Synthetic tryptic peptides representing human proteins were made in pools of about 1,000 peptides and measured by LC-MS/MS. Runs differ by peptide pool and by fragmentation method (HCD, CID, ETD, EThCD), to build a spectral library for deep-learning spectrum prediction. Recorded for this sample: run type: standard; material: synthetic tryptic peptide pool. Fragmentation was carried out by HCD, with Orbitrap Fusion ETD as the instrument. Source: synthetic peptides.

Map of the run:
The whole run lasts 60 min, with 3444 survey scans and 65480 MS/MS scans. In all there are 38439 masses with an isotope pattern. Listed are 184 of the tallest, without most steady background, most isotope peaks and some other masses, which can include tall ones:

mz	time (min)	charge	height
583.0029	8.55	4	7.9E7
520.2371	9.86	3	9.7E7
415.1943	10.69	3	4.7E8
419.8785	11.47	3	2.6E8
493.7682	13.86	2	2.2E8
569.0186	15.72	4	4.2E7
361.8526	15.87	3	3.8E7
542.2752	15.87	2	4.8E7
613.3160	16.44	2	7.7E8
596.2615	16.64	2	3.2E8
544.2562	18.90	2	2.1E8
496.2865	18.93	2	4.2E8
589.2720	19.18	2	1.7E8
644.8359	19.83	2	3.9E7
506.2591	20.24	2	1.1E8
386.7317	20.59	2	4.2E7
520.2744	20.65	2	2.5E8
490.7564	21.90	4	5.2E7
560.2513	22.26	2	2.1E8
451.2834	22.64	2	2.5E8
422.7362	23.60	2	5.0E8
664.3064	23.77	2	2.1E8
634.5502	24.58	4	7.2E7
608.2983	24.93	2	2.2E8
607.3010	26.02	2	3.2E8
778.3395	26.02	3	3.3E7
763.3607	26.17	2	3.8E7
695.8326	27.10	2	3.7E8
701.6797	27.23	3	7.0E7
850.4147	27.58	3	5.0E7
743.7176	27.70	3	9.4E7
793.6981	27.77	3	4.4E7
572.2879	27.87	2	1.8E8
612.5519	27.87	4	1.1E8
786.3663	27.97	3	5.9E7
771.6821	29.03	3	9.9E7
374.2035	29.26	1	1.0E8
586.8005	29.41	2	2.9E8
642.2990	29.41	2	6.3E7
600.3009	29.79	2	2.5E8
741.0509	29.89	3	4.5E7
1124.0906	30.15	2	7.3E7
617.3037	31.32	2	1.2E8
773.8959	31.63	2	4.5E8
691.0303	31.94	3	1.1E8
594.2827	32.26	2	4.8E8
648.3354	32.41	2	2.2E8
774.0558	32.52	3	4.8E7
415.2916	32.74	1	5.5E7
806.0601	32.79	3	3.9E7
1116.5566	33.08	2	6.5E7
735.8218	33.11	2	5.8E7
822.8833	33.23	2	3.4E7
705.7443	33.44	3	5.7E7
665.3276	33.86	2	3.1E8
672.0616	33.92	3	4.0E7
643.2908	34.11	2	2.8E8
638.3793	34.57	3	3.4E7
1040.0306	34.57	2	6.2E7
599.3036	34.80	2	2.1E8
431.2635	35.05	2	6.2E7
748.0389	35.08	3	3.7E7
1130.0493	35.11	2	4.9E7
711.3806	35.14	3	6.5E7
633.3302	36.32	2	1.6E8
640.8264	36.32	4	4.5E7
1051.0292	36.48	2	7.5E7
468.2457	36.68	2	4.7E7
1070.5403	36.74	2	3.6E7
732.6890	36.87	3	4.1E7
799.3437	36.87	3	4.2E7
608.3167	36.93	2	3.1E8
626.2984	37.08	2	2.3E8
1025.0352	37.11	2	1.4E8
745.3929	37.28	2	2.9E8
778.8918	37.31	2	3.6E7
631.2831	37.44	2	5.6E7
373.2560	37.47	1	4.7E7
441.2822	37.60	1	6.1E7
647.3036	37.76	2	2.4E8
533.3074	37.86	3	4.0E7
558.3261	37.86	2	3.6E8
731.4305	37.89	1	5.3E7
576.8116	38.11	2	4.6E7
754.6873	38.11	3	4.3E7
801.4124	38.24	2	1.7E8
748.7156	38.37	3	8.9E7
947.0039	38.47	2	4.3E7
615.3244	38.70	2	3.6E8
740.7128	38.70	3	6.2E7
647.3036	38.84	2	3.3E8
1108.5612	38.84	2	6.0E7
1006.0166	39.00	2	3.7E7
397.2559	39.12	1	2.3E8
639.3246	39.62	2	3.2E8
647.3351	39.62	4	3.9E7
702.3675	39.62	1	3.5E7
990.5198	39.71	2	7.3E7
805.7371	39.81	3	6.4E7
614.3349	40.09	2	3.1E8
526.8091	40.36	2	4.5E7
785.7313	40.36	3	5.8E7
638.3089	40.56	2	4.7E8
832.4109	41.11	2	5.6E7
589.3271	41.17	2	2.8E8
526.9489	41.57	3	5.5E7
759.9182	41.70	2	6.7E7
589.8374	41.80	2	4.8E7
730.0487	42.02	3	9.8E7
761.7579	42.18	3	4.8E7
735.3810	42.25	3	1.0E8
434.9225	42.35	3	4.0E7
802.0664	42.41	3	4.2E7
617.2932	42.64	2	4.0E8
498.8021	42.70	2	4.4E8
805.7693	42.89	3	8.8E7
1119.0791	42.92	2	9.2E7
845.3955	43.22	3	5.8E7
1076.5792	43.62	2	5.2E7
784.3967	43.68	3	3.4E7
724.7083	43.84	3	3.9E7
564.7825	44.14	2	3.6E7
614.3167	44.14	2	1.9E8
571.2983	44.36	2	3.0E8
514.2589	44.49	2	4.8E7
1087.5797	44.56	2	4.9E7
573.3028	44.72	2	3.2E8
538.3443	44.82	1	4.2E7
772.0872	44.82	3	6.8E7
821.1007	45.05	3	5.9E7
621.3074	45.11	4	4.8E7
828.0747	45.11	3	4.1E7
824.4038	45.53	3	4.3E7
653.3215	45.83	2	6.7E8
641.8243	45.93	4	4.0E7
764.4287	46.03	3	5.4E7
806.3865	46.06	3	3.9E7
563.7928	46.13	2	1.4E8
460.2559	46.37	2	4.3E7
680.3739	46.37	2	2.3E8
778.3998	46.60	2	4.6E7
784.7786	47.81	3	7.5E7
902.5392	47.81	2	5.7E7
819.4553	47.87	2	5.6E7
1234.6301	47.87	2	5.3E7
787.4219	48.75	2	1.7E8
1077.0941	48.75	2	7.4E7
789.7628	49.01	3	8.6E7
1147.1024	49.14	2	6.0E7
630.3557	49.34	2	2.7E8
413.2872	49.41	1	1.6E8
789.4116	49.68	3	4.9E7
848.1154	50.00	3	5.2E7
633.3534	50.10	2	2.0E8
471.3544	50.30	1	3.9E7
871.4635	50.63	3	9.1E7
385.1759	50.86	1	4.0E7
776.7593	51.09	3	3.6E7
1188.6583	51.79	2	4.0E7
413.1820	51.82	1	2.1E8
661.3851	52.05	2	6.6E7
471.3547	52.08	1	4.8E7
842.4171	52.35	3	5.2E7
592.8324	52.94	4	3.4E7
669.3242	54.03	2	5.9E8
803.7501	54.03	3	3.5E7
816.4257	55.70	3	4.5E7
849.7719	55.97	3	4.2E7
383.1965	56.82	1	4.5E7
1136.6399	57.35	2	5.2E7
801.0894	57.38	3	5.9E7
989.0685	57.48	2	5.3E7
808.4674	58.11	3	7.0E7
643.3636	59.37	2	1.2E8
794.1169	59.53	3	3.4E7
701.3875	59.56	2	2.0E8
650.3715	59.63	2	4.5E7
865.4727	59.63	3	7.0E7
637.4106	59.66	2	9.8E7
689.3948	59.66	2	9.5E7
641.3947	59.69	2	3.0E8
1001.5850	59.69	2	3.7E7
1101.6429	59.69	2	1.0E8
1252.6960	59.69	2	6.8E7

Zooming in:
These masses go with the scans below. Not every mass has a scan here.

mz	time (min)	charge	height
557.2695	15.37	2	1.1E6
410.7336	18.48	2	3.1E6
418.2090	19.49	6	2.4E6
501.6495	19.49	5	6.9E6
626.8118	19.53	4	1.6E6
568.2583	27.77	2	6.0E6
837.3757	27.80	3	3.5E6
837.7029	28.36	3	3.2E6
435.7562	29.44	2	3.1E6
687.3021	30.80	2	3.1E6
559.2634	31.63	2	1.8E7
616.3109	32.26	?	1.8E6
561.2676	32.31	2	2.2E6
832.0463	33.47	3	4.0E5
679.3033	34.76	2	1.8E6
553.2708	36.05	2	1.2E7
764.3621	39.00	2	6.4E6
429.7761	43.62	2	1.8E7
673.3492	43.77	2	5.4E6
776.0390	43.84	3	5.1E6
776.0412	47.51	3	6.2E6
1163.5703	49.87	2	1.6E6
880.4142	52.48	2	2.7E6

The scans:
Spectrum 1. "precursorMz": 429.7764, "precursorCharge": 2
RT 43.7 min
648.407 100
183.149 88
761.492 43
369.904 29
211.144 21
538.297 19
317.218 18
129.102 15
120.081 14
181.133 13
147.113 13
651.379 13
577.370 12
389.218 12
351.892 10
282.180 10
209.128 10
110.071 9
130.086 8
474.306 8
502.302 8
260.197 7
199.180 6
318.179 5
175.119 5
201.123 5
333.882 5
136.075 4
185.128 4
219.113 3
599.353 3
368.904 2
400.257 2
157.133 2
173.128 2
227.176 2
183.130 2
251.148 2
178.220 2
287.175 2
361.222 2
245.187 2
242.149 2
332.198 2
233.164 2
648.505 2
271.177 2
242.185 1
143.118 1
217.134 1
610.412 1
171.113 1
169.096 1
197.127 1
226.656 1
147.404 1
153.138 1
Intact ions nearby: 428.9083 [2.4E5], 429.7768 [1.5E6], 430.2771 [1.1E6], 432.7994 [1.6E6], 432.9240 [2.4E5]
Putative IDs:
  PIAFLGLK - 0.99
Fragment annotation: 120.081: imm. F, 129.102: y1-H2O, 130.086: y1-NH3, 143.118: int(LG-CO), 147.113: y1, 157.133: int(IA-CO), 171.113: int(LG), 183.149: a2, 185.128: int(IA), 211.144: b2, 219.113: int(AF), 242.185: y2-H2O, 260.197: y2, 282.180: b3, 317.218: y3, 318.179: int(FLG), 332.198: int(IAF), 389.218: int(AFLG), 577.370: y5, 599.353: b6, 648.407: y6, 761.492: y7

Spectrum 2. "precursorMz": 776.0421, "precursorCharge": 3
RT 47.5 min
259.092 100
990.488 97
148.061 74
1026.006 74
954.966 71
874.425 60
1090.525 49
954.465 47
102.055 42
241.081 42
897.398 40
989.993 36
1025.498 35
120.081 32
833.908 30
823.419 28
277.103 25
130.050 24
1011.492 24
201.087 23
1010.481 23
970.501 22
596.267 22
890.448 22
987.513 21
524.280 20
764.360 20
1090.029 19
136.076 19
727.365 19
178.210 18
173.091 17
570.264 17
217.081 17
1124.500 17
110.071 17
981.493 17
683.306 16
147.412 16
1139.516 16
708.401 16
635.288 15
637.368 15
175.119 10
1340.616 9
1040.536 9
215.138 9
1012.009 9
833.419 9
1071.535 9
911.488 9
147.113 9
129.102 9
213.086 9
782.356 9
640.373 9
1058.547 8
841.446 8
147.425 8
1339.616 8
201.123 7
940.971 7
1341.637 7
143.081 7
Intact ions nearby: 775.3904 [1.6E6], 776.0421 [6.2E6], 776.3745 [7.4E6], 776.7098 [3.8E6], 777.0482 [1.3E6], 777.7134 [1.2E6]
Putative IDs:
  SELEHSVDLEEALGRLEAAEE - 0.99
Fragment annotation: 102.055: imm. E, 110.071: imm. H, 130.050: y1-H2O, 143.081: int(AA), 148.061: y1, 173.091: int(EA-CO), 201.087: int(EA), 217.081: b2, 259.092: y2-H2O, 277.103: y2, 570.264: b10^2, 596.267: b5, 683.306: b6, 764.360: b7-H2O, 782.356: b7, 833.419: b15^2, 874.425: y8, 897.398: b8, 954.465: b17^2, 954.966: b17^2 M+1, 970.501: y9-NH3, 981.493: b18-NH3^2, 987.513: y9, 989.993: b18^2, 1010.481: b9, 1011.492: b9 M+1, 1025.498: b19^2, 1026.006: b19^2 M+1, 1040.536: y10-H2O, 1058.547: y10, 1090.029: b20^2, 1090.525: b20^2 M+1, 1139.516: b10, 1339.616: b12, 1340.616: b12 M+1, 1341.637: b12 M+2

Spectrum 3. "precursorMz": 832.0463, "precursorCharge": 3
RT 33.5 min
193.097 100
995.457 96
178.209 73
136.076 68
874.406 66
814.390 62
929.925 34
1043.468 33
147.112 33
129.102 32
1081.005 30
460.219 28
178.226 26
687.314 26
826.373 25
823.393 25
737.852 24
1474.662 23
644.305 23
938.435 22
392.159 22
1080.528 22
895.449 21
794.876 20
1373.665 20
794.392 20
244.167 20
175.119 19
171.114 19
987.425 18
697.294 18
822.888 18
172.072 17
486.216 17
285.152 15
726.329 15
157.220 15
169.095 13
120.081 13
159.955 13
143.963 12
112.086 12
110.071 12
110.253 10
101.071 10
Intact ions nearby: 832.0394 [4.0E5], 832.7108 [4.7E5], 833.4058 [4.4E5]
Putative IDs:
  GYNGLNQC(+57.02)LTTTQSKMFQC(+57.02)DK - 0.99
Fragment annotation: 101.071: imm. Q, 120.081: imm. F, 129.102: y1-H2O, 136.076: imm. Y, 147.112: y1, 171.114: int(GL), 172.072: int(NG), 193.097: a2, 392.159: b4, 687.314: y11^2, 697.294: y5, 737.852: y12^2, 794.392: y13^2, 826.373: precursor-NH3^3, 874.406: y14^2, 929.925: y15-NH3^2, 938.435: y15^2, 995.457: y16^2, 1043.468: y8, 1080.528: y18^2, 1373.665: y11, 1474.662: y12

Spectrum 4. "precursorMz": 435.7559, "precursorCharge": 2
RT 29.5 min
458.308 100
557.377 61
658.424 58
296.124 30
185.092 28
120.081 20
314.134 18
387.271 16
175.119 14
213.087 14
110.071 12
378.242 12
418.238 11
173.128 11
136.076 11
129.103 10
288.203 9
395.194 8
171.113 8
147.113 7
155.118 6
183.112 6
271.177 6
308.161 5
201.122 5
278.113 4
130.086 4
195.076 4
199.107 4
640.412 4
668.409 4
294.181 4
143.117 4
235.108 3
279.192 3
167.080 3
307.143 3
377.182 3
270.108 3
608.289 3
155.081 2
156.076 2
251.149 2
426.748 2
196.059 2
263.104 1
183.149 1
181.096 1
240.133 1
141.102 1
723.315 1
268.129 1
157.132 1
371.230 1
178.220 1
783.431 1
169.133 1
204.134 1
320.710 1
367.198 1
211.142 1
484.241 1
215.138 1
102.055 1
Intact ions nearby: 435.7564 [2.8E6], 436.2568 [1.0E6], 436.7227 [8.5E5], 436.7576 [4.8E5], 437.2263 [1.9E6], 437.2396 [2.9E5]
Putative IDs:
  DPTVAVLR - 0.99
Fragment annotation: 143.117: int(VA-CO), 171.113: int(VA), 173.128: int(TV-CO), 175.119: y1, 181.096: int(PT-H2O), 183.112: int(TV-H2O), 185.092: a2, 195.076: b2-H2O, 199.107: int(PT), 201.122: int(TV), 213.087: b2, 271.177: y2-NH3, 279.192: y5^2, 288.203: y2, 296.124: b3-H2O, 314.134: b3, 320.710: y6-H2O^2, 371.230: int(TVAV), 378.242: y7^2, 387.271: y3, 395.194: b4-H2O, 426.748: precursor-H2O^2, 458.308: y4, 484.241: b5, 557.377: y5, 640.412: y6-H2O, 658.424: y6

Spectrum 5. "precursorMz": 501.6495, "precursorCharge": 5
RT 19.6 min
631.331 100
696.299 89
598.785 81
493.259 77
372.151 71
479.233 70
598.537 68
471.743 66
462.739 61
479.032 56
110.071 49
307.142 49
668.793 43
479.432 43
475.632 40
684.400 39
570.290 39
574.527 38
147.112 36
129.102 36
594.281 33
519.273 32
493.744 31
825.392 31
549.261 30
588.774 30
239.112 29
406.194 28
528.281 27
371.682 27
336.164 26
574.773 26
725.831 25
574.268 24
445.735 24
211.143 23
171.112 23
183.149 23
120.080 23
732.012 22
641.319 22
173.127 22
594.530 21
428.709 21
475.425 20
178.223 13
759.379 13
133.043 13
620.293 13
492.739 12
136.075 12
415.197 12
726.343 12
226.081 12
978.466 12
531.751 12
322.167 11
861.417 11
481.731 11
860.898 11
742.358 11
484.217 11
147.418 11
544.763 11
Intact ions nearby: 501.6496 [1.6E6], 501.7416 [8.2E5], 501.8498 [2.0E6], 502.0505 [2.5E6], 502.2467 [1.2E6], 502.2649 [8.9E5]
Putative IDs:
  LPTHTPHASLIC(+57.02)NTHKPYEC(+57.02)K - 0.99
Fragment annotation: 110.071: imm. H, 129.102: y1-H2O, 133.043: imm. C(cam), 136.075: imm. Y, 147.112: y1, 183.149: a2, 211.143: b2, 307.142: y2, 336.164: int(PTH), 462.739: b9-H2O^2, 471.743: b9^2, 479.032: y20^5, 479.233: y20^5 M+1, 479.432: y20^5 M+2, 519.273: b10-H2O^2, 528.281: b10^2, 531.751: y8^2, 574.268: y14^3, 588.774: y9^2, 668.793: y10^2, 696.299: y5, 825.392: y13^2, 860.898: y14^2

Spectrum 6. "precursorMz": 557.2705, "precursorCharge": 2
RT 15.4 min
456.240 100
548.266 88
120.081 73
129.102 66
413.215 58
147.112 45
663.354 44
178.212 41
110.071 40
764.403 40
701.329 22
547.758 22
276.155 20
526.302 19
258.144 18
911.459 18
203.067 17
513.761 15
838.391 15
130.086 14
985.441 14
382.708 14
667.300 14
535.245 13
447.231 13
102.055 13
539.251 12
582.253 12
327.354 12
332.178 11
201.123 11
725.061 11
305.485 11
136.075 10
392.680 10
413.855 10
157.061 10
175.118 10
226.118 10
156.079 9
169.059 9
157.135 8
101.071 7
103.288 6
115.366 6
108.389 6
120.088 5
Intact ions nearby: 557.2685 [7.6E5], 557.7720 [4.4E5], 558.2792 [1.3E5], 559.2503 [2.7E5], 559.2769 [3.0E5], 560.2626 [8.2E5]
Putative IDs:
  SDFTHLHEK - 0.99
Fragment annotation: 102.055: imm. E, 110.071: imm. H, 120.081: imm. F, 129.102: y1-H2O, 130.086: y1-NH3, 147.112: y1, 203.067: b2, 258.144: y2-H2O, 276.155: y2, 332.178: y5^2, 382.708: y6^2, 413.215: y3, 447.231: y7-H2O^2, 456.240: y7^2, 513.761: y8^2, 526.302: y4, 548.266: precursor-H2O^2, 663.354: y5, 701.329: b6, 764.403: y6, 838.391: b7, 911.459: y7

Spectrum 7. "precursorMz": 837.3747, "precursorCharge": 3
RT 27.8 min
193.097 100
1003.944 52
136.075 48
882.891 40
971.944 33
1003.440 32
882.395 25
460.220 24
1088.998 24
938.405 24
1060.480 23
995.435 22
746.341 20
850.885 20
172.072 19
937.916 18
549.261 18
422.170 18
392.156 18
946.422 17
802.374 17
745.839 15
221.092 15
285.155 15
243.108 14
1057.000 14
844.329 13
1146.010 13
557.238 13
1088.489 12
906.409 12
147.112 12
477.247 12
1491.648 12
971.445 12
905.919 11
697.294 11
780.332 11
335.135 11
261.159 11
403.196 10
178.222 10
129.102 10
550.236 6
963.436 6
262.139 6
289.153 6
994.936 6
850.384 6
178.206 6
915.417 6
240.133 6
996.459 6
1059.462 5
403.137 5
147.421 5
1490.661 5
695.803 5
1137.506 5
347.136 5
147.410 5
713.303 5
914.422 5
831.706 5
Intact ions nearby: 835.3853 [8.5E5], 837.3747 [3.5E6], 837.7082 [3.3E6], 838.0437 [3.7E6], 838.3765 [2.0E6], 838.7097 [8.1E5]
Against scan 3, this peptide measures about 15.99 Da heavier. Recurring here: that scan's b4, y1 and y5. Moved by the same mass, divided by the ion's charge: scan 3's y8 to 1059.462, y12 to 1490.661, y12^2 to 745.839, y13^2 to 802.374, y14^2 to 882.395.
Putative IDs:
  GYNGLNQC(+57.02)LTTTQSKM(+15.99)FQC(+57.02)DK - 0.99
Fragment annotation: 129.102: y1-H2O, 136.075: imm. Y, 147.112: y1, 172.072: int(NG), 193.097: a2, 221.092: b2, 243.108: int(NQ), 262.139: y2, 285.155: int(NGL), 335.135: b3, 392.156: b4, 403.137: int(NQC(+57.02)), 422.170: y3, 697.294: y5, 745.839: y12^2, 746.341: y12^2 M+1, 780.332: y6-CH4SO, 802.374: y13^2, 831.706: precursor-NH3^3, 844.329: y6, 850.384: y14-CH4SO^2, 882.395: y14^2, 882.891: y14^2 M+1, 914.422: y15-CH4SO^2, 946.422: y15^2, 971.445: y16-CH4SO^2, 971.944: b17-H2O^2, 994.936: y16-NH3^2, 1003.440: y16^2, 1003.944: y16^2 M+1, 1059.462: y8, 1088.489: y18^2, 1088.998: y18^2 M+1, 1490.661: y12

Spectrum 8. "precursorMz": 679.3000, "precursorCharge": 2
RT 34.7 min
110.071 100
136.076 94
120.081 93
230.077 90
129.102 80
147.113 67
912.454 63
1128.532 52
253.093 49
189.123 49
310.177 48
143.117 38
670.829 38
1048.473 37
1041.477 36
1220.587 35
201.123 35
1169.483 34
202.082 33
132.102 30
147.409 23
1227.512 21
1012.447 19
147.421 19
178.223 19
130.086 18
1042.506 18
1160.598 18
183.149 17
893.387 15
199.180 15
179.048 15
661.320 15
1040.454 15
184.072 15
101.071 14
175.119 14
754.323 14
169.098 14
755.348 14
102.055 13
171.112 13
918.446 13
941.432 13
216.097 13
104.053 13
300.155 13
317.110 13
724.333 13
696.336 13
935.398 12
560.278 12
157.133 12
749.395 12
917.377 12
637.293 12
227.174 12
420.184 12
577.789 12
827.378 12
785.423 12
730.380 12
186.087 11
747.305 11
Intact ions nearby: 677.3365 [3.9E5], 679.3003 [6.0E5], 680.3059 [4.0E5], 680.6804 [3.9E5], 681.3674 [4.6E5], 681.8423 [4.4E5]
Putative IDs:
  NDSEYRQFEGL - 0.90
Fragment annotation: 101.071: imm. Q, 102.055: imm. E, 120.081: imm. F, 132.102: y1, 136.076: imm. Y, 171.112: y2-H2O, 189.123: y2, 202.082: a2, 230.077: b2, 300.155: y3-H2O, 317.110: b3, 747.305: b6-H2O, 749.395: y6, 893.387: b7, 912.454: y7, 1012.447: a8, 1040.454: b8, 1128.532: y9, 1169.483: b9

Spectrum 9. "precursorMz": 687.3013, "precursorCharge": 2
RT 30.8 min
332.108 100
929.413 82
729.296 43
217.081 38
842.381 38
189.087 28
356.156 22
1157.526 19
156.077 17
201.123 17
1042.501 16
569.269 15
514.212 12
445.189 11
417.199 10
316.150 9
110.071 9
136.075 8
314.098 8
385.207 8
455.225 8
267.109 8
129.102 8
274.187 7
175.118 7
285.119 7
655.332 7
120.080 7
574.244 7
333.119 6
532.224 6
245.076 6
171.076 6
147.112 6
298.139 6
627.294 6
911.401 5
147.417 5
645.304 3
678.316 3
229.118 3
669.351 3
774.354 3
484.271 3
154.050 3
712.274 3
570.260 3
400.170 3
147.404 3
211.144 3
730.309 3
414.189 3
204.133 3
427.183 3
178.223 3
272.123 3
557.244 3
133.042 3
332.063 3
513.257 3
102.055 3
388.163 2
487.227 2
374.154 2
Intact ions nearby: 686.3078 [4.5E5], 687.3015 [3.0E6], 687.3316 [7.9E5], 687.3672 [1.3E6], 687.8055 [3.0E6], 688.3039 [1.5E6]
Putative IDs:
  SEDLSLC(+57.02)NVAEH - 0.99
Fragment annotation: 102.055: imm. E, 110.071: imm. H, 133.042: imm. C(cam), 156.077: y1, 189.087: a2, 201.123: int(LS), 217.081: b2, 229.118: int(DL), 245.076: int(ED), 267.109: y2-H2O, 285.119: y2, 298.139: int(DLS-H2O), 314.098: b3-H2O, 316.150: int(DLS), 332.108: b3, 356.156: y3, 374.154: int(C(+57.02)NV), 388.163: int(LC(+57.02)N), 417.199: a4, 427.183: b4-H2O, 445.189: b4, 455.225: y4, 487.227: int(LC(+57.02)NV), 514.212: b5-H2O, 532.224: b5, 569.269: y5, 570.260: y10-H2O^2, 627.294: b6-H2O, 645.304: b6, 712.274: y6-NH3, 729.296: y6, 730.309: y6 M+1, 842.381: y7, 911.401: y8-H2O, 929.413: y8, 1042.501: y9, 1157.526: y10

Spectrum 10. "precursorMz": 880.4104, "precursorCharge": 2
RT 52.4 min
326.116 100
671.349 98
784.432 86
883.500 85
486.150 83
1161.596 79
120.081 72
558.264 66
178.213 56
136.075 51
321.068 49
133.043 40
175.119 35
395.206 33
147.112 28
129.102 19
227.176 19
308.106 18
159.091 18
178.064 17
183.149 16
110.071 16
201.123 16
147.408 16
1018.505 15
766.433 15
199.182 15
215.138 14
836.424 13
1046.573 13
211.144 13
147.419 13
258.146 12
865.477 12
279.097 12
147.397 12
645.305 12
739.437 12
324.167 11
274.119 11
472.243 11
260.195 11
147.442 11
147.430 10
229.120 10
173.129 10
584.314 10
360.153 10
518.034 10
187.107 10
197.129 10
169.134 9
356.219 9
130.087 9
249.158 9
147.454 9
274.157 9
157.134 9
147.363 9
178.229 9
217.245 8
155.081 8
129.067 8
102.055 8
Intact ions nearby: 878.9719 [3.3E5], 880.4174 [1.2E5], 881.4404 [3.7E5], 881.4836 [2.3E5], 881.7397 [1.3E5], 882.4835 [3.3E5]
Putative IDs:
  SVHAYILVYDIC(+57.02)C(+57.02)F - 0.99
Fragment annotation: 110.071: imm. H, 120.081: imm. F, 133.043: imm. C(cam), 136.075: imm. Y, 187.107: b2, 199.182: int(IL-CO), 201.123: int(DI-CO), 227.176: int(IL), 229.120: int(DI), 274.119: int(IC(+57.02)), 279.097: int(YD), 308.106: y2-H2O, 321.068: int(C(+57.02)C(+57.02)), 324.167: b3, 326.116: y2, 395.206: b4, 486.150: y3, 558.264: b5, 671.349: b6, 766.433: b7-H2O, 784.432: b7, 865.477: b8-H2O, 883.500: b8, 1046.573: b9, 1161.596: b10

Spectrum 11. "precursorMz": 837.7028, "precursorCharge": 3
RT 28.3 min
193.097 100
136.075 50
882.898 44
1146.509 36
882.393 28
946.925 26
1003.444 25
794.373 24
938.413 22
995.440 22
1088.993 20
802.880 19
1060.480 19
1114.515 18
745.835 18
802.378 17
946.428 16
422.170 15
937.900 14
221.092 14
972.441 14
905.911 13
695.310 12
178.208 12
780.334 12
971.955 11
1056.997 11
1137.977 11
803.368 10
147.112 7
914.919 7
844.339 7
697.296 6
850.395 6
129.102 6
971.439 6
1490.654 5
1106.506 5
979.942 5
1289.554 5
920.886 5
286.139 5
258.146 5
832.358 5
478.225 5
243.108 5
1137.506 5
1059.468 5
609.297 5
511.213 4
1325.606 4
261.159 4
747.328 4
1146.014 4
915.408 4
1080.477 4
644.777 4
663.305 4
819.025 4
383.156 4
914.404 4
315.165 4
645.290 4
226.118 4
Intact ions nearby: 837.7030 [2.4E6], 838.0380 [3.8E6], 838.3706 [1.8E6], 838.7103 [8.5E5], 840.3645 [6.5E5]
Putative IDs:
  GYN(+0.98)GLNQC(+57.02)LTTTQSKM(+15.99)FQC(+57.02)DK - 0.45
  GYNGLN(+0.98)QC(+57.02)LTTTQSKM(+15.99)FQC(+57.02)DK - 0.35
  GYNGLNQ(+0.98)C(+57.02)LTTTQSKM(+15.99)FQC(+57.02)DK - 0.10
The fragments leave the site open.
Fragment annotation for the leading candidate: 129.102: y1-H2O, 136.075: imm. Y, 147.112: y1, 193.097: a2, 221.092: b2, 243.108: int(NQ), 286.139: int(N(+0.98)GL), 422.170: y3, 644.777: y10^2, 663.305: y11-CH4SO^2, 695.310: y11^2, 697.296: y5, 745.835: y12^2, 780.334: y6-CH4SO, 802.378: y13^2, 802.880: y13^2 M+1, 803.368: y13^2 M+2, 844.339: y6, 850.395: y14-CH4SO^2, 882.393: y14^2, 882.898: y14^2 M+1, 937.900: y15-NH3^2, 938.413: y15-NH3^2 M+1, 946.428: y15^2, 946.925: y15^2 M+1, 971.439: y16-CH4SO^2, 971.955: y16-CH4SO^2 M+1, 972.441: y7, 1003.444: y16^2, 1059.468: y8, 1137.506: y19-NH3^2, 1146.014: y19^2, 1325.606: y11-CH4SO, 1490.654: y12

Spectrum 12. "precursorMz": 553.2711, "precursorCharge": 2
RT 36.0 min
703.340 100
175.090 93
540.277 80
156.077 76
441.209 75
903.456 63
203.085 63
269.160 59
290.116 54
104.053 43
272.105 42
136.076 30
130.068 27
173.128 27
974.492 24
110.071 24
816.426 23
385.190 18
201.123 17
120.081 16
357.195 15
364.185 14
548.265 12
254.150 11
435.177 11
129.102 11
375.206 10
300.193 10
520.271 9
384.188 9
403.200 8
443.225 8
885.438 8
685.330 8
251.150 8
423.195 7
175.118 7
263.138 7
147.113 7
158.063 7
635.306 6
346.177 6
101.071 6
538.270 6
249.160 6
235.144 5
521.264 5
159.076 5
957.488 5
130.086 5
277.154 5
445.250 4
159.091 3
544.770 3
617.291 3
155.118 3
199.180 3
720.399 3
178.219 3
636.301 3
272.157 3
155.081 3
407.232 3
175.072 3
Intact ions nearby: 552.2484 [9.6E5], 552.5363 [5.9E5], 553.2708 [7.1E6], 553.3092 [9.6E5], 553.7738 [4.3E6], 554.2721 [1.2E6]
Putative IDs:
  MASLYVGDLH - 0.99
Fragment annotation: 104.053: imm. M, 110.071: imm. H, 136.076: imm. Y, 156.077: y1, 159.076: int(AS), 173.128: int(SL-CO), 175.090: a2, 201.123: int(SL), 203.085: b2, 235.144: int(YV-CO), 249.160: int(LY-CO), 251.150: y2-H2O, 254.150: int(ASL-H2O), 263.138: int(YV), 269.160: y2, 272.105: b3-H2O, 272.157: int(ASL), 277.154: int(LY), 290.116: b3, 346.177: int(SLY-H2O), 364.185: int(SLY), 375.206: a4, 384.188: y3, 385.190: b4-H2O, 403.200: b4, 423.195: y4-H2O, 441.209: y4, 443.225: y8-H2O^2, 540.277: y5, 685.330: y6-H2O, 703.340: y6, 816.426: y7, 885.438: y8-H2O, 903.456: y8, 974.492: y9

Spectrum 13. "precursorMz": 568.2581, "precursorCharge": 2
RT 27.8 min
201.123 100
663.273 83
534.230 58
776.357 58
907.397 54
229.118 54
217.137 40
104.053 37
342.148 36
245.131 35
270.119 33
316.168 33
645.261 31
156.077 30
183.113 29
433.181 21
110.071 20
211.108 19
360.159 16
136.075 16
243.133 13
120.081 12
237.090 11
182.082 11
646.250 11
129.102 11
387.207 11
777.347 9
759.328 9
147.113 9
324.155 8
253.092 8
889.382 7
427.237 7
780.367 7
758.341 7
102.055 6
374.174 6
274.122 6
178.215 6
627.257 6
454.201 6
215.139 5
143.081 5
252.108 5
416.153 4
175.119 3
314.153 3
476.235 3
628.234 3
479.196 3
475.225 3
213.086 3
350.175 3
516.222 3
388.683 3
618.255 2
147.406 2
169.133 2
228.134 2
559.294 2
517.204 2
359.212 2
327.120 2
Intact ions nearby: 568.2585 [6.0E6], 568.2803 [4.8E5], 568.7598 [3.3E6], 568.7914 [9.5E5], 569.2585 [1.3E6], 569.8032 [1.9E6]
Putative IDs:
  EVMLETYNH - 0.99
Fragment annotation: 102.055: a1, 104.053: imm. M, 110.071: imm. H, 136.075: imm. Y, 156.077: y1, 201.123: a2, 211.108: b2-H2O, 215.139: int(LE-CO), 217.137: int(ML-CO), 229.118: b2, 243.133: int(LE), 245.131: int(ML), 252.108: y2-H2O, 253.092: y2-NH3, 270.119: y2, 342.148: b3-H2O, 360.159: b3, 374.174: int(MLE), 388.683: y6^2, 416.153: y3-NH3, 433.181: y3, 454.201: y7^2, 475.225: int(MLET), 516.222: y4-H2O, 517.204: y4-NH3, 534.230: y4, 645.261: y5-H2O, 646.250: y5-NH3, 663.273: y5, 758.341: y6-H2O, 759.328: y6-NH3, 776.357: y6, 889.382: y7-H2O, 907.397: y7

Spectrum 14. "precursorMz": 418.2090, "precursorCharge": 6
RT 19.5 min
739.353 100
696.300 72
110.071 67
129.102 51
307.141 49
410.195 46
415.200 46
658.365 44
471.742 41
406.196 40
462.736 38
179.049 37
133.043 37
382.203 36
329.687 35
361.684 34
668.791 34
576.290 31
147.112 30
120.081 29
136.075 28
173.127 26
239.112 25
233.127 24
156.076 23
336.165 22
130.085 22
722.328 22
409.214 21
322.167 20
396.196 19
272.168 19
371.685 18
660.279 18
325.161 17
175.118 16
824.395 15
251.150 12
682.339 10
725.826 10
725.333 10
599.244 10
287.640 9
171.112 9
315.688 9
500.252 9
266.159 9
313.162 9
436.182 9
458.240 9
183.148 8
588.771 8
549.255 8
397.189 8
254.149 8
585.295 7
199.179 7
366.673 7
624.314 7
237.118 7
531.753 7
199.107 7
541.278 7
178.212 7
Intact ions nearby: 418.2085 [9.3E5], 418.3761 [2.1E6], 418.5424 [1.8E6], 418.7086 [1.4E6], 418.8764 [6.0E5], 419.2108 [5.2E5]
The same neutral mass as scan 5, at another charge and at about the same time. The peaks in common include scan 5's b9^2, y1, y2, y5, y8^2, y9^2 and y10^2.
Putative IDs:
  LPTHTPHASLIC(+57.02)NTHKPYEC(+57.02)K - 0.99
Fragment annotation: 110.071: imm. H, 129.102: y1-H2O, 130.085: y1-NH3, 133.043: imm. C(cam), 136.075: imm. Y, 147.112: y1, 183.148: a2, 307.141: y2, 336.165: int(PTH), 409.214: int(HASL), 436.182: y3, 462.736: b9-H2O^2, 471.742: b9^2, 531.753: y8^2, 588.771: y9^2, 599.244: y4, 660.279: y10-NH3^2, 668.791: y10^2, 696.300: y5, 725.333: y11^2, 725.826: y11^2 M+1, 824.395: y6

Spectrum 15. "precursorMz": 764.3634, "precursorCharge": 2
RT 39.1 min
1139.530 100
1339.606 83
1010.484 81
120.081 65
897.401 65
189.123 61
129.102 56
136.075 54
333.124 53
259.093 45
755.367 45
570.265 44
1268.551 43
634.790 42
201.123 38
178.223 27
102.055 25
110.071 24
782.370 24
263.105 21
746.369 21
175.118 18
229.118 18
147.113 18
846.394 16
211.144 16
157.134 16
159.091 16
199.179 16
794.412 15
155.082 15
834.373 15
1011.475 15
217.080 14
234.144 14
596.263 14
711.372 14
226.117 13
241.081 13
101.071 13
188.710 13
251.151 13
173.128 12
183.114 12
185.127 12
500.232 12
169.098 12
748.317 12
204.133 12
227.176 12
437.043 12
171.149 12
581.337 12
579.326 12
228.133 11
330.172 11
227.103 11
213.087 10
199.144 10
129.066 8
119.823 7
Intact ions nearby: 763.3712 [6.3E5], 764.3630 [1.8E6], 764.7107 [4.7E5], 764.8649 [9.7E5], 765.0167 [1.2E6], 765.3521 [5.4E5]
Compared with scan 2, this peptide measures about 798.39 Da lighter. Recurring here: that scan's b2, b5, b7, b8, b9, b10, b10^2 and b12. Moved by the same mass: that scan's y9 to 189.123 (y2 here).
Putative IDs:
  SELEHSVDLEEALG - 0.99
Fragment annotation: 102.055: imm. E, 110.071: imm. H, 157.134: int(AL-CO), 185.127: int(AL), 189.123: y2, 201.123: int(DL-CO), 217.080: b2, 229.118: int(DL), 241.081: int(EE-H2O), 259.093: int(EE), 330.172: b3, 500.232: y5-H2O, 570.265: b10^2, 596.263: b5, 634.790: b11^2, 746.369: y7, 755.367: precursor-H2O^2, 782.370: b7, 897.401: b8, 1010.484: b9, 1011.475: b9 M+1, 1139.530: b10, 1268.551: b11, 1339.606: b12

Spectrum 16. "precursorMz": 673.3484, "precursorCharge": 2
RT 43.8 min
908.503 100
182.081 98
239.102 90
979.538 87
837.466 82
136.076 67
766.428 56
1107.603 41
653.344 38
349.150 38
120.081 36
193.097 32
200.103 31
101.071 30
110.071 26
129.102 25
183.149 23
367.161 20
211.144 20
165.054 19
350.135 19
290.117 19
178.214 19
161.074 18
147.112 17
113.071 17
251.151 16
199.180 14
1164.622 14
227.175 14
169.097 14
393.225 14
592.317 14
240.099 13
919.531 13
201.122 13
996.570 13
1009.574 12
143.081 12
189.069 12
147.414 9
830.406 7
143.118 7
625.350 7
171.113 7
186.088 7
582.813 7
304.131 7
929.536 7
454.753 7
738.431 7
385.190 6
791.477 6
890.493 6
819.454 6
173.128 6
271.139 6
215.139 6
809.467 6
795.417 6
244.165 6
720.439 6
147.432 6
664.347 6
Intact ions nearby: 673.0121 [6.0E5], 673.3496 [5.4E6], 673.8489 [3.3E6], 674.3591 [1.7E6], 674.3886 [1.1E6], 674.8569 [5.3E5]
Putative IDs:
  GMTLLHLAAAQGY - 0.99
Fragment annotation: 101.071: imm. Q, 110.071: imm. H, 136.076: imm. Y, 143.081: int(AA), 161.074: a2, 182.081: y1, 186.088: int(QG), 189.069: b2, 199.180: int(LL-CO), 200.103: int(AQ), 215.139: int(TL), 227.175: int(LL), 239.102: y2, 251.151: int(LH), 271.139: int(AAQ), 290.117: b3, 349.150: y3-H2O, 350.135: y3-NH3, 367.161: y3, 385.190: b4-H2O, 393.225: int(HLAA), 454.753: b9^2, 582.813: b12^2, 625.350: a6, 653.344: b6, 664.347: precursor-H2O^2, 738.431: a7, 766.428: b7, 809.467: a8, 819.454: b8-H2O, 830.406: y8, 837.466: b8, 890.493: b9-H2O, 908.503: b9, 979.538: b10, 1107.603: b11, 1164.622: b12

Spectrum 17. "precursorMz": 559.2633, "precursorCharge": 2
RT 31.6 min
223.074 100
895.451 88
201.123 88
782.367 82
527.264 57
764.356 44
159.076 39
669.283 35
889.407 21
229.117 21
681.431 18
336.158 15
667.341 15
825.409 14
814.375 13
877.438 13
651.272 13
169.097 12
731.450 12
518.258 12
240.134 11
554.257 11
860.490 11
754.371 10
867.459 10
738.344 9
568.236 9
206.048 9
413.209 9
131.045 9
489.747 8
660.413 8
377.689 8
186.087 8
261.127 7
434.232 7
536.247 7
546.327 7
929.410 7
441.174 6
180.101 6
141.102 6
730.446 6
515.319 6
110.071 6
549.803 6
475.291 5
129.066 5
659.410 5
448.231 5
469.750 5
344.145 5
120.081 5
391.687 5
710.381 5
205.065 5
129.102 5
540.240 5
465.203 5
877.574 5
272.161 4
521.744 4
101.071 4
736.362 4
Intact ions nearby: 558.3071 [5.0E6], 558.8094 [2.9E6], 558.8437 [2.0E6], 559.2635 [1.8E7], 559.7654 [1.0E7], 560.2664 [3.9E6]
Putative IDs:
  DLDSHTLIM(+15.99)G - 0.99
Fragment annotation: 110.071: imm. H, 159.076: y2-CH4SO, 201.123: a2, 205.065: y2-H2O, 223.074: y2, 229.117: b2, 261.127: int(IM(+15.99)), 272.161: y3-CH4SO, 336.158: y3, 344.145: b3, 391.687: b7^2, 441.174: int(DSHT), 448.231: b8^2, 521.744: b9^2, 527.264: precursor-CH4SO^2, 540.240: a5, 568.236: b5, 651.272: b6-H2O, 669.283: b6, 710.381: y7-CH4SO, 754.371: a7, 764.356: b7-H2O, 782.367: b7, 825.409: y8-CH4SO, 867.459: a8, 877.438: b8-H2O, 889.407: y8, 895.451: b8

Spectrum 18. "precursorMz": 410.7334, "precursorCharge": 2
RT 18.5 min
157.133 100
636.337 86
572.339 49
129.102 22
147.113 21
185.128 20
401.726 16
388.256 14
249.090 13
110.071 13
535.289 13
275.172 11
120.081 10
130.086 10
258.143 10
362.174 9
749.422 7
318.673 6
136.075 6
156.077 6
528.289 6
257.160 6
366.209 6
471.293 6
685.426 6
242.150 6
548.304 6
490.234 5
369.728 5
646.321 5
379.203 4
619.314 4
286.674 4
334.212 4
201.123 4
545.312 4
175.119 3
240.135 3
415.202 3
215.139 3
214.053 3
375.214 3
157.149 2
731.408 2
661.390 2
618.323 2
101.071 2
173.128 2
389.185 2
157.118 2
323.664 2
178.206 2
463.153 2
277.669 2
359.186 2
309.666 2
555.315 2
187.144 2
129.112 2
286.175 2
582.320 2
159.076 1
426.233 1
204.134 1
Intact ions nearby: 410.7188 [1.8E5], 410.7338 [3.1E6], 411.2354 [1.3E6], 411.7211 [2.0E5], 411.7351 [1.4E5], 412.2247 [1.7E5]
Putative IDs:
  ALTM(+15.99)LQK - 0.99
Fragment annotation: 101.071: imm. Q, 129.102: y1-H2O, 130.086: y1-NH3, 147.113: y1, 157.133: a2, 185.128: b2, 187.144: int(LT-CO), 215.139: int(LT), 242.150: int(LQ), 249.090: int(TM(+15.99)), 257.160: y2-H2O, 258.143: y2-NH3, 275.172: y2, 286.175: b3, 286.674: y5-CH4SO^2, 309.666: y5-H2O^2, 318.673: y5^2, 362.174: int(LTM(+15.99)), 366.209: y6-H2O^2, 375.214: y6^2, 388.256: y3, 389.185: int(M(+15.99)LQ), 401.726: precursor-H2O^2, 415.202: b4-H2O, 471.293: y4-CH4SO, 490.234: int(TM(+15.99)LQ), 528.289: b5-H2O, 535.289: y4, 572.339: y5-CH4SO, 618.323: y5-H2O, 619.314: y5-NH3, 636.337: y5, 685.426: y6-CH4SO, 731.408: y6-H2O, 749.422: y6

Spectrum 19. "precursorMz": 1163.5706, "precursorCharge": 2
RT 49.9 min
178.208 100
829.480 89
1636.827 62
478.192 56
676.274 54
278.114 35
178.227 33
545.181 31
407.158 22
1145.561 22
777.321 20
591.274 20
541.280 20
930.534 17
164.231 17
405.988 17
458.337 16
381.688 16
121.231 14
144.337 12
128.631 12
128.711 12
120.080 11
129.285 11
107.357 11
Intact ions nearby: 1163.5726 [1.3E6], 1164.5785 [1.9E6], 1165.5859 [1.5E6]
Putative IDs:
  NYEALVGFDLC(+57.02)NTPLSSVAQK - 0.90
Fragment annotation: 120.080: imm. F, 278.114: b2, 407.158: b3, 478.192: b4, 591.274: b5, 829.480: y8, 930.534: y9, 1636.827: y15

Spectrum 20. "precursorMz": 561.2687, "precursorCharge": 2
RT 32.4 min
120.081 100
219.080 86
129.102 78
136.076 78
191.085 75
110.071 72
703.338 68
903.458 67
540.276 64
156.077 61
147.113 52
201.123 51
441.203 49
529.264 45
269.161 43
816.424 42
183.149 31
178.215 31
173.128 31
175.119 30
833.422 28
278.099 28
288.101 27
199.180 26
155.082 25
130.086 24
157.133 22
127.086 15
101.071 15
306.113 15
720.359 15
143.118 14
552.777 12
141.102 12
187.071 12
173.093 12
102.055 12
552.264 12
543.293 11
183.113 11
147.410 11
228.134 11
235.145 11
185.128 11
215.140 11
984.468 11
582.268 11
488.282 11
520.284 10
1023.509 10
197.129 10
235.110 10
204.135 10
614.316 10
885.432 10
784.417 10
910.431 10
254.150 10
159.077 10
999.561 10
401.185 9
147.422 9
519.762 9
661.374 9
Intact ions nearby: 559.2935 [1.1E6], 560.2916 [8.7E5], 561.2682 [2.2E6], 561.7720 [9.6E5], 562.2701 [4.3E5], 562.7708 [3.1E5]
Compared with scan 12, this peptide measures about 16.00 Da heavier. Shared peaks include that scan's y1, y2, y4, y5, y6, y7 and y8. Shifted by that mass: scan 12's b2 to 219.080, b3 to 306.113.
Putative IDs:
  M(+15.99)ASLYVGDLH - 0.99
Fragment annotation: 110.071: imm. H, 136.076: imm. Y, 155.082: b2-CH4SO, 156.077: y1, 159.077: int(AS), 173.128: int(SL-CO), 183.113: int(SL-H2O), 191.085: a2, 201.123: int(SL), 219.080: b2, 269.161: y2, 288.101: b3-H2O, 306.113: b3, 401.185: b4-H2O, 441.203: y4, 529.264: precursor-CH4SO^2, 540.276: y5, 552.264: precursor-H2O^2, 582.268: b5, 703.338: y6, 816.424: y7, 885.432: y8-H2O, 903.458: y8

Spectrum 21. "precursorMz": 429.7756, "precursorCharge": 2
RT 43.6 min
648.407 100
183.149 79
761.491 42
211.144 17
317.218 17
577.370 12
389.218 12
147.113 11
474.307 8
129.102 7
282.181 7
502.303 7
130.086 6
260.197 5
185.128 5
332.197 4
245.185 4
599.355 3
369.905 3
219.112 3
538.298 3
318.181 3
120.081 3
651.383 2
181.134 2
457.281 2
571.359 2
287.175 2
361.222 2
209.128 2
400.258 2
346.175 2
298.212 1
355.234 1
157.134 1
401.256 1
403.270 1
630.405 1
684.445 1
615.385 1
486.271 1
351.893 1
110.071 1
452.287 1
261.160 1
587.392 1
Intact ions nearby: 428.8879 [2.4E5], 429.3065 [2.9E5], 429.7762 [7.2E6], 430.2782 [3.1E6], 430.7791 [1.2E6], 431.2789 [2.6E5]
The same precursor as scan 1 and at about the same time. The peaks in common include scan 1's b3, b6, y1, y2, y3, y5, y6 and y7.
Putative IDs:
  PIAFLGLK - 0.99
Fragment annotation: 120.081: imm. F, 129.102: y1-H2O, 130.086: y1-NH3, 147.113: y1, 157.134: int(IA-CO), 183.149: a2, 185.128: int(IA), 211.144: b2, 219.112: int(AF), 260.197: y2, 261.160: int(FL), 282.181: b3, 317.218: y3, 318.181: int(FLG), 332.197: int(IAF), 389.218: int(AFLG), 571.359: a6, 577.370: y5, 599.355: b6, 648.407: y6, 761.491: y7

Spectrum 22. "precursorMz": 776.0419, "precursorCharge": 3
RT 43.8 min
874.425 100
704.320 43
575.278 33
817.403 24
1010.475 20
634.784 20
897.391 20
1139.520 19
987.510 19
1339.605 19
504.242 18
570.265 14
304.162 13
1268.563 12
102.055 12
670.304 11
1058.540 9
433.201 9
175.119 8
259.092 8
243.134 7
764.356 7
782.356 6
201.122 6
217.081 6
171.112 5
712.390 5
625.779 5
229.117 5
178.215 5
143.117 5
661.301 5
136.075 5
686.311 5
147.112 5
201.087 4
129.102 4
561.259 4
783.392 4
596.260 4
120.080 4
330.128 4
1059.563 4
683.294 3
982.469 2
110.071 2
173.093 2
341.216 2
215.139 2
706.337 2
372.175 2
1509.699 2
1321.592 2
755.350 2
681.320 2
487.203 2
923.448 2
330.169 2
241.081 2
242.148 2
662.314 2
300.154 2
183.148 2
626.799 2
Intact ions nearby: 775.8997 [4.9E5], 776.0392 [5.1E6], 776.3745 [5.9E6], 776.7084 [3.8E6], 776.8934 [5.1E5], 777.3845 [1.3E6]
The same precursor as scan 2, but 4 min earlier. The peaks in common include that scan's b8, b9, b10, b10^2, b12, y8, y9 and y10.
Putative IDs:
  SELEHSVDLEEALGRLEAAEE - 0.99
Fragment annotation: 102.055: imm. E, 110.071: imm. H, 143.117: int(LG-CO), 171.112: int(LG), 173.093: int(EA-CO), 201.087: int(EA), 201.122: int(DL-CO), 215.139: int(EL-CO), 217.081: b2, 229.117: int(DL), 242.148: int(ALG), 243.134: int(EL), 259.092: y2-H2O, 330.128: y3-H2O, 330.169: b3, 372.175: int(ELE), 487.203: int(DLEE), 561.259: b10-H2O^2, 570.265: b10^2, 596.260: b5, 625.779: b11-H2O^2, 634.784: b11^2, 661.301: y6, 662.314: y6 M+1, 670.304: b12^2, 683.294: b6, 755.350: b14^2, 764.356: b7-H2O, 782.356: b7, 817.403: y7, 874.425: y8, 897.391: b8, 982.469: a9, 987.510: y9, 1010.475: b9, 1058.540: y10, 1139.520: b10, 1268.563: b11, 1321.592: b12-H2O, 1339.605: b12, 1509.699: b14

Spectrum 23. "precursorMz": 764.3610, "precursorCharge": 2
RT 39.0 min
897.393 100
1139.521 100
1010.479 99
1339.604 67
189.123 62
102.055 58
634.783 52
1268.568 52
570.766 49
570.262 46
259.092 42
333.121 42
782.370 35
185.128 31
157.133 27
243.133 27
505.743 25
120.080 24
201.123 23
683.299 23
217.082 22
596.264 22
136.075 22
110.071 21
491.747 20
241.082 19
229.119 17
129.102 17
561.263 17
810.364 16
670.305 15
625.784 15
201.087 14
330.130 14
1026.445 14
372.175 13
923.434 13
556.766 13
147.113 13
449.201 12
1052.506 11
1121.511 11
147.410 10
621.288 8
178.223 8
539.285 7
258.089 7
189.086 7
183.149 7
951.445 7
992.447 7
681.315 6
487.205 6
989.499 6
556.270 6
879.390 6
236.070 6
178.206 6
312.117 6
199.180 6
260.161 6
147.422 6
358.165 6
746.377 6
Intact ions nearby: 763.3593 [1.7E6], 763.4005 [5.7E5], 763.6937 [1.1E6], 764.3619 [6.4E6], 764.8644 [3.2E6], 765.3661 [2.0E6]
Same precursor as scan 15 and at about the same time. Shared peaks include that scan's b8, b9, b10, b10^2, b11, b11^2, b12 and y2.
Putative IDs:
  SELEHSVDLEEALG - 0.99
Fragment annotation: 102.055: imm. E, 110.071: imm. H, 157.133: int(AL-CO), 185.128: int(AL), 189.086: a2, 189.123: y2, 201.087: int(EA), 201.123: int(DL-CO), 217.082: b2, 229.119: int(DL), 241.082: int(EE-H2O), 243.133: int(EL), 259.092: int(EE), 260.161: y3, 312.117: int(EEA-H2O), 330.130: int(EEA), 358.165: int(DLE), 372.175: int(ELE), 449.201: b8^2, 487.205: int(DLEE), 505.743: b9^2, 561.263: b10-H2O^2, 570.262: b10^2, 570.766: b10^2 M+1, 596.264: b5, 625.784: b11-H2O^2, 634.783: b11^2, 670.305: b12^2, 683.299: b6, 782.370: b7, 879.390: b8-H2O, 897.393: b8, 1010.479: b9, 1121.511: b10-H2O, 1139.521: b10, 1268.568: b11, 1339.604: b12

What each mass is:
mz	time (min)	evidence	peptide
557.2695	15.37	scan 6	SDFTHLHEK
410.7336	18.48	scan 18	ALTM(+15.99)LQK
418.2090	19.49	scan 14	LPTHTPHASLIC(+57.02)NTHKPYEC(+57.02)K
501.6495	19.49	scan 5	LPTHTPHASLIC(+57.02)NTHKPYEC(+57.02)K
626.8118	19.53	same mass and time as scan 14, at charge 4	LPTHTPHASLIC(+57.02)NTHKPYEC(+57.02)K
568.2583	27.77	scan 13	EVMLETYNH
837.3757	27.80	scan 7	GYNGLNQC(+57.02)LTTTQSKM(+15.99)FQC(+57.02)DK
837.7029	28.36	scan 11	GYN(+0.98)GLNQC(+57.02)LTTTQSKM(+15.99)FQC(+57.02)DK (site uncertain)
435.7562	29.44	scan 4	DPTVAVLR
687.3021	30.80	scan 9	SEDLSLC(+57.02)NVAEH
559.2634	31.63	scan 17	DLDSHTLIM(+15.99)G
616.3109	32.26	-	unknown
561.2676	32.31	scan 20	M(+15.99)ASLYVGDLH
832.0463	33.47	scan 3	GYNGLNQC(+57.02)LTTTQSKMFQC(+57.02)DK
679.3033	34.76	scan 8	NDSEYRQFEGL
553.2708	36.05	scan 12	MASLYVGDLH
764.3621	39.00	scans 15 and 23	SELEHSVDLEEALG
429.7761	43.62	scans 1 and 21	PIAFLGLK
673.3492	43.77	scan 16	GMTLLHLAAAQGY
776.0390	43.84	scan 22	SELEHSVDLEEALGRLEAAEE
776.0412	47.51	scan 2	SELEHSVDLEEALGRLEAAEE
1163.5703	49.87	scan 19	NYEALVGFDLC(+57.02)NTPLSSVAQK
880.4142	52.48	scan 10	SVHAYILVYDIC(+57.02)C(+57.02)F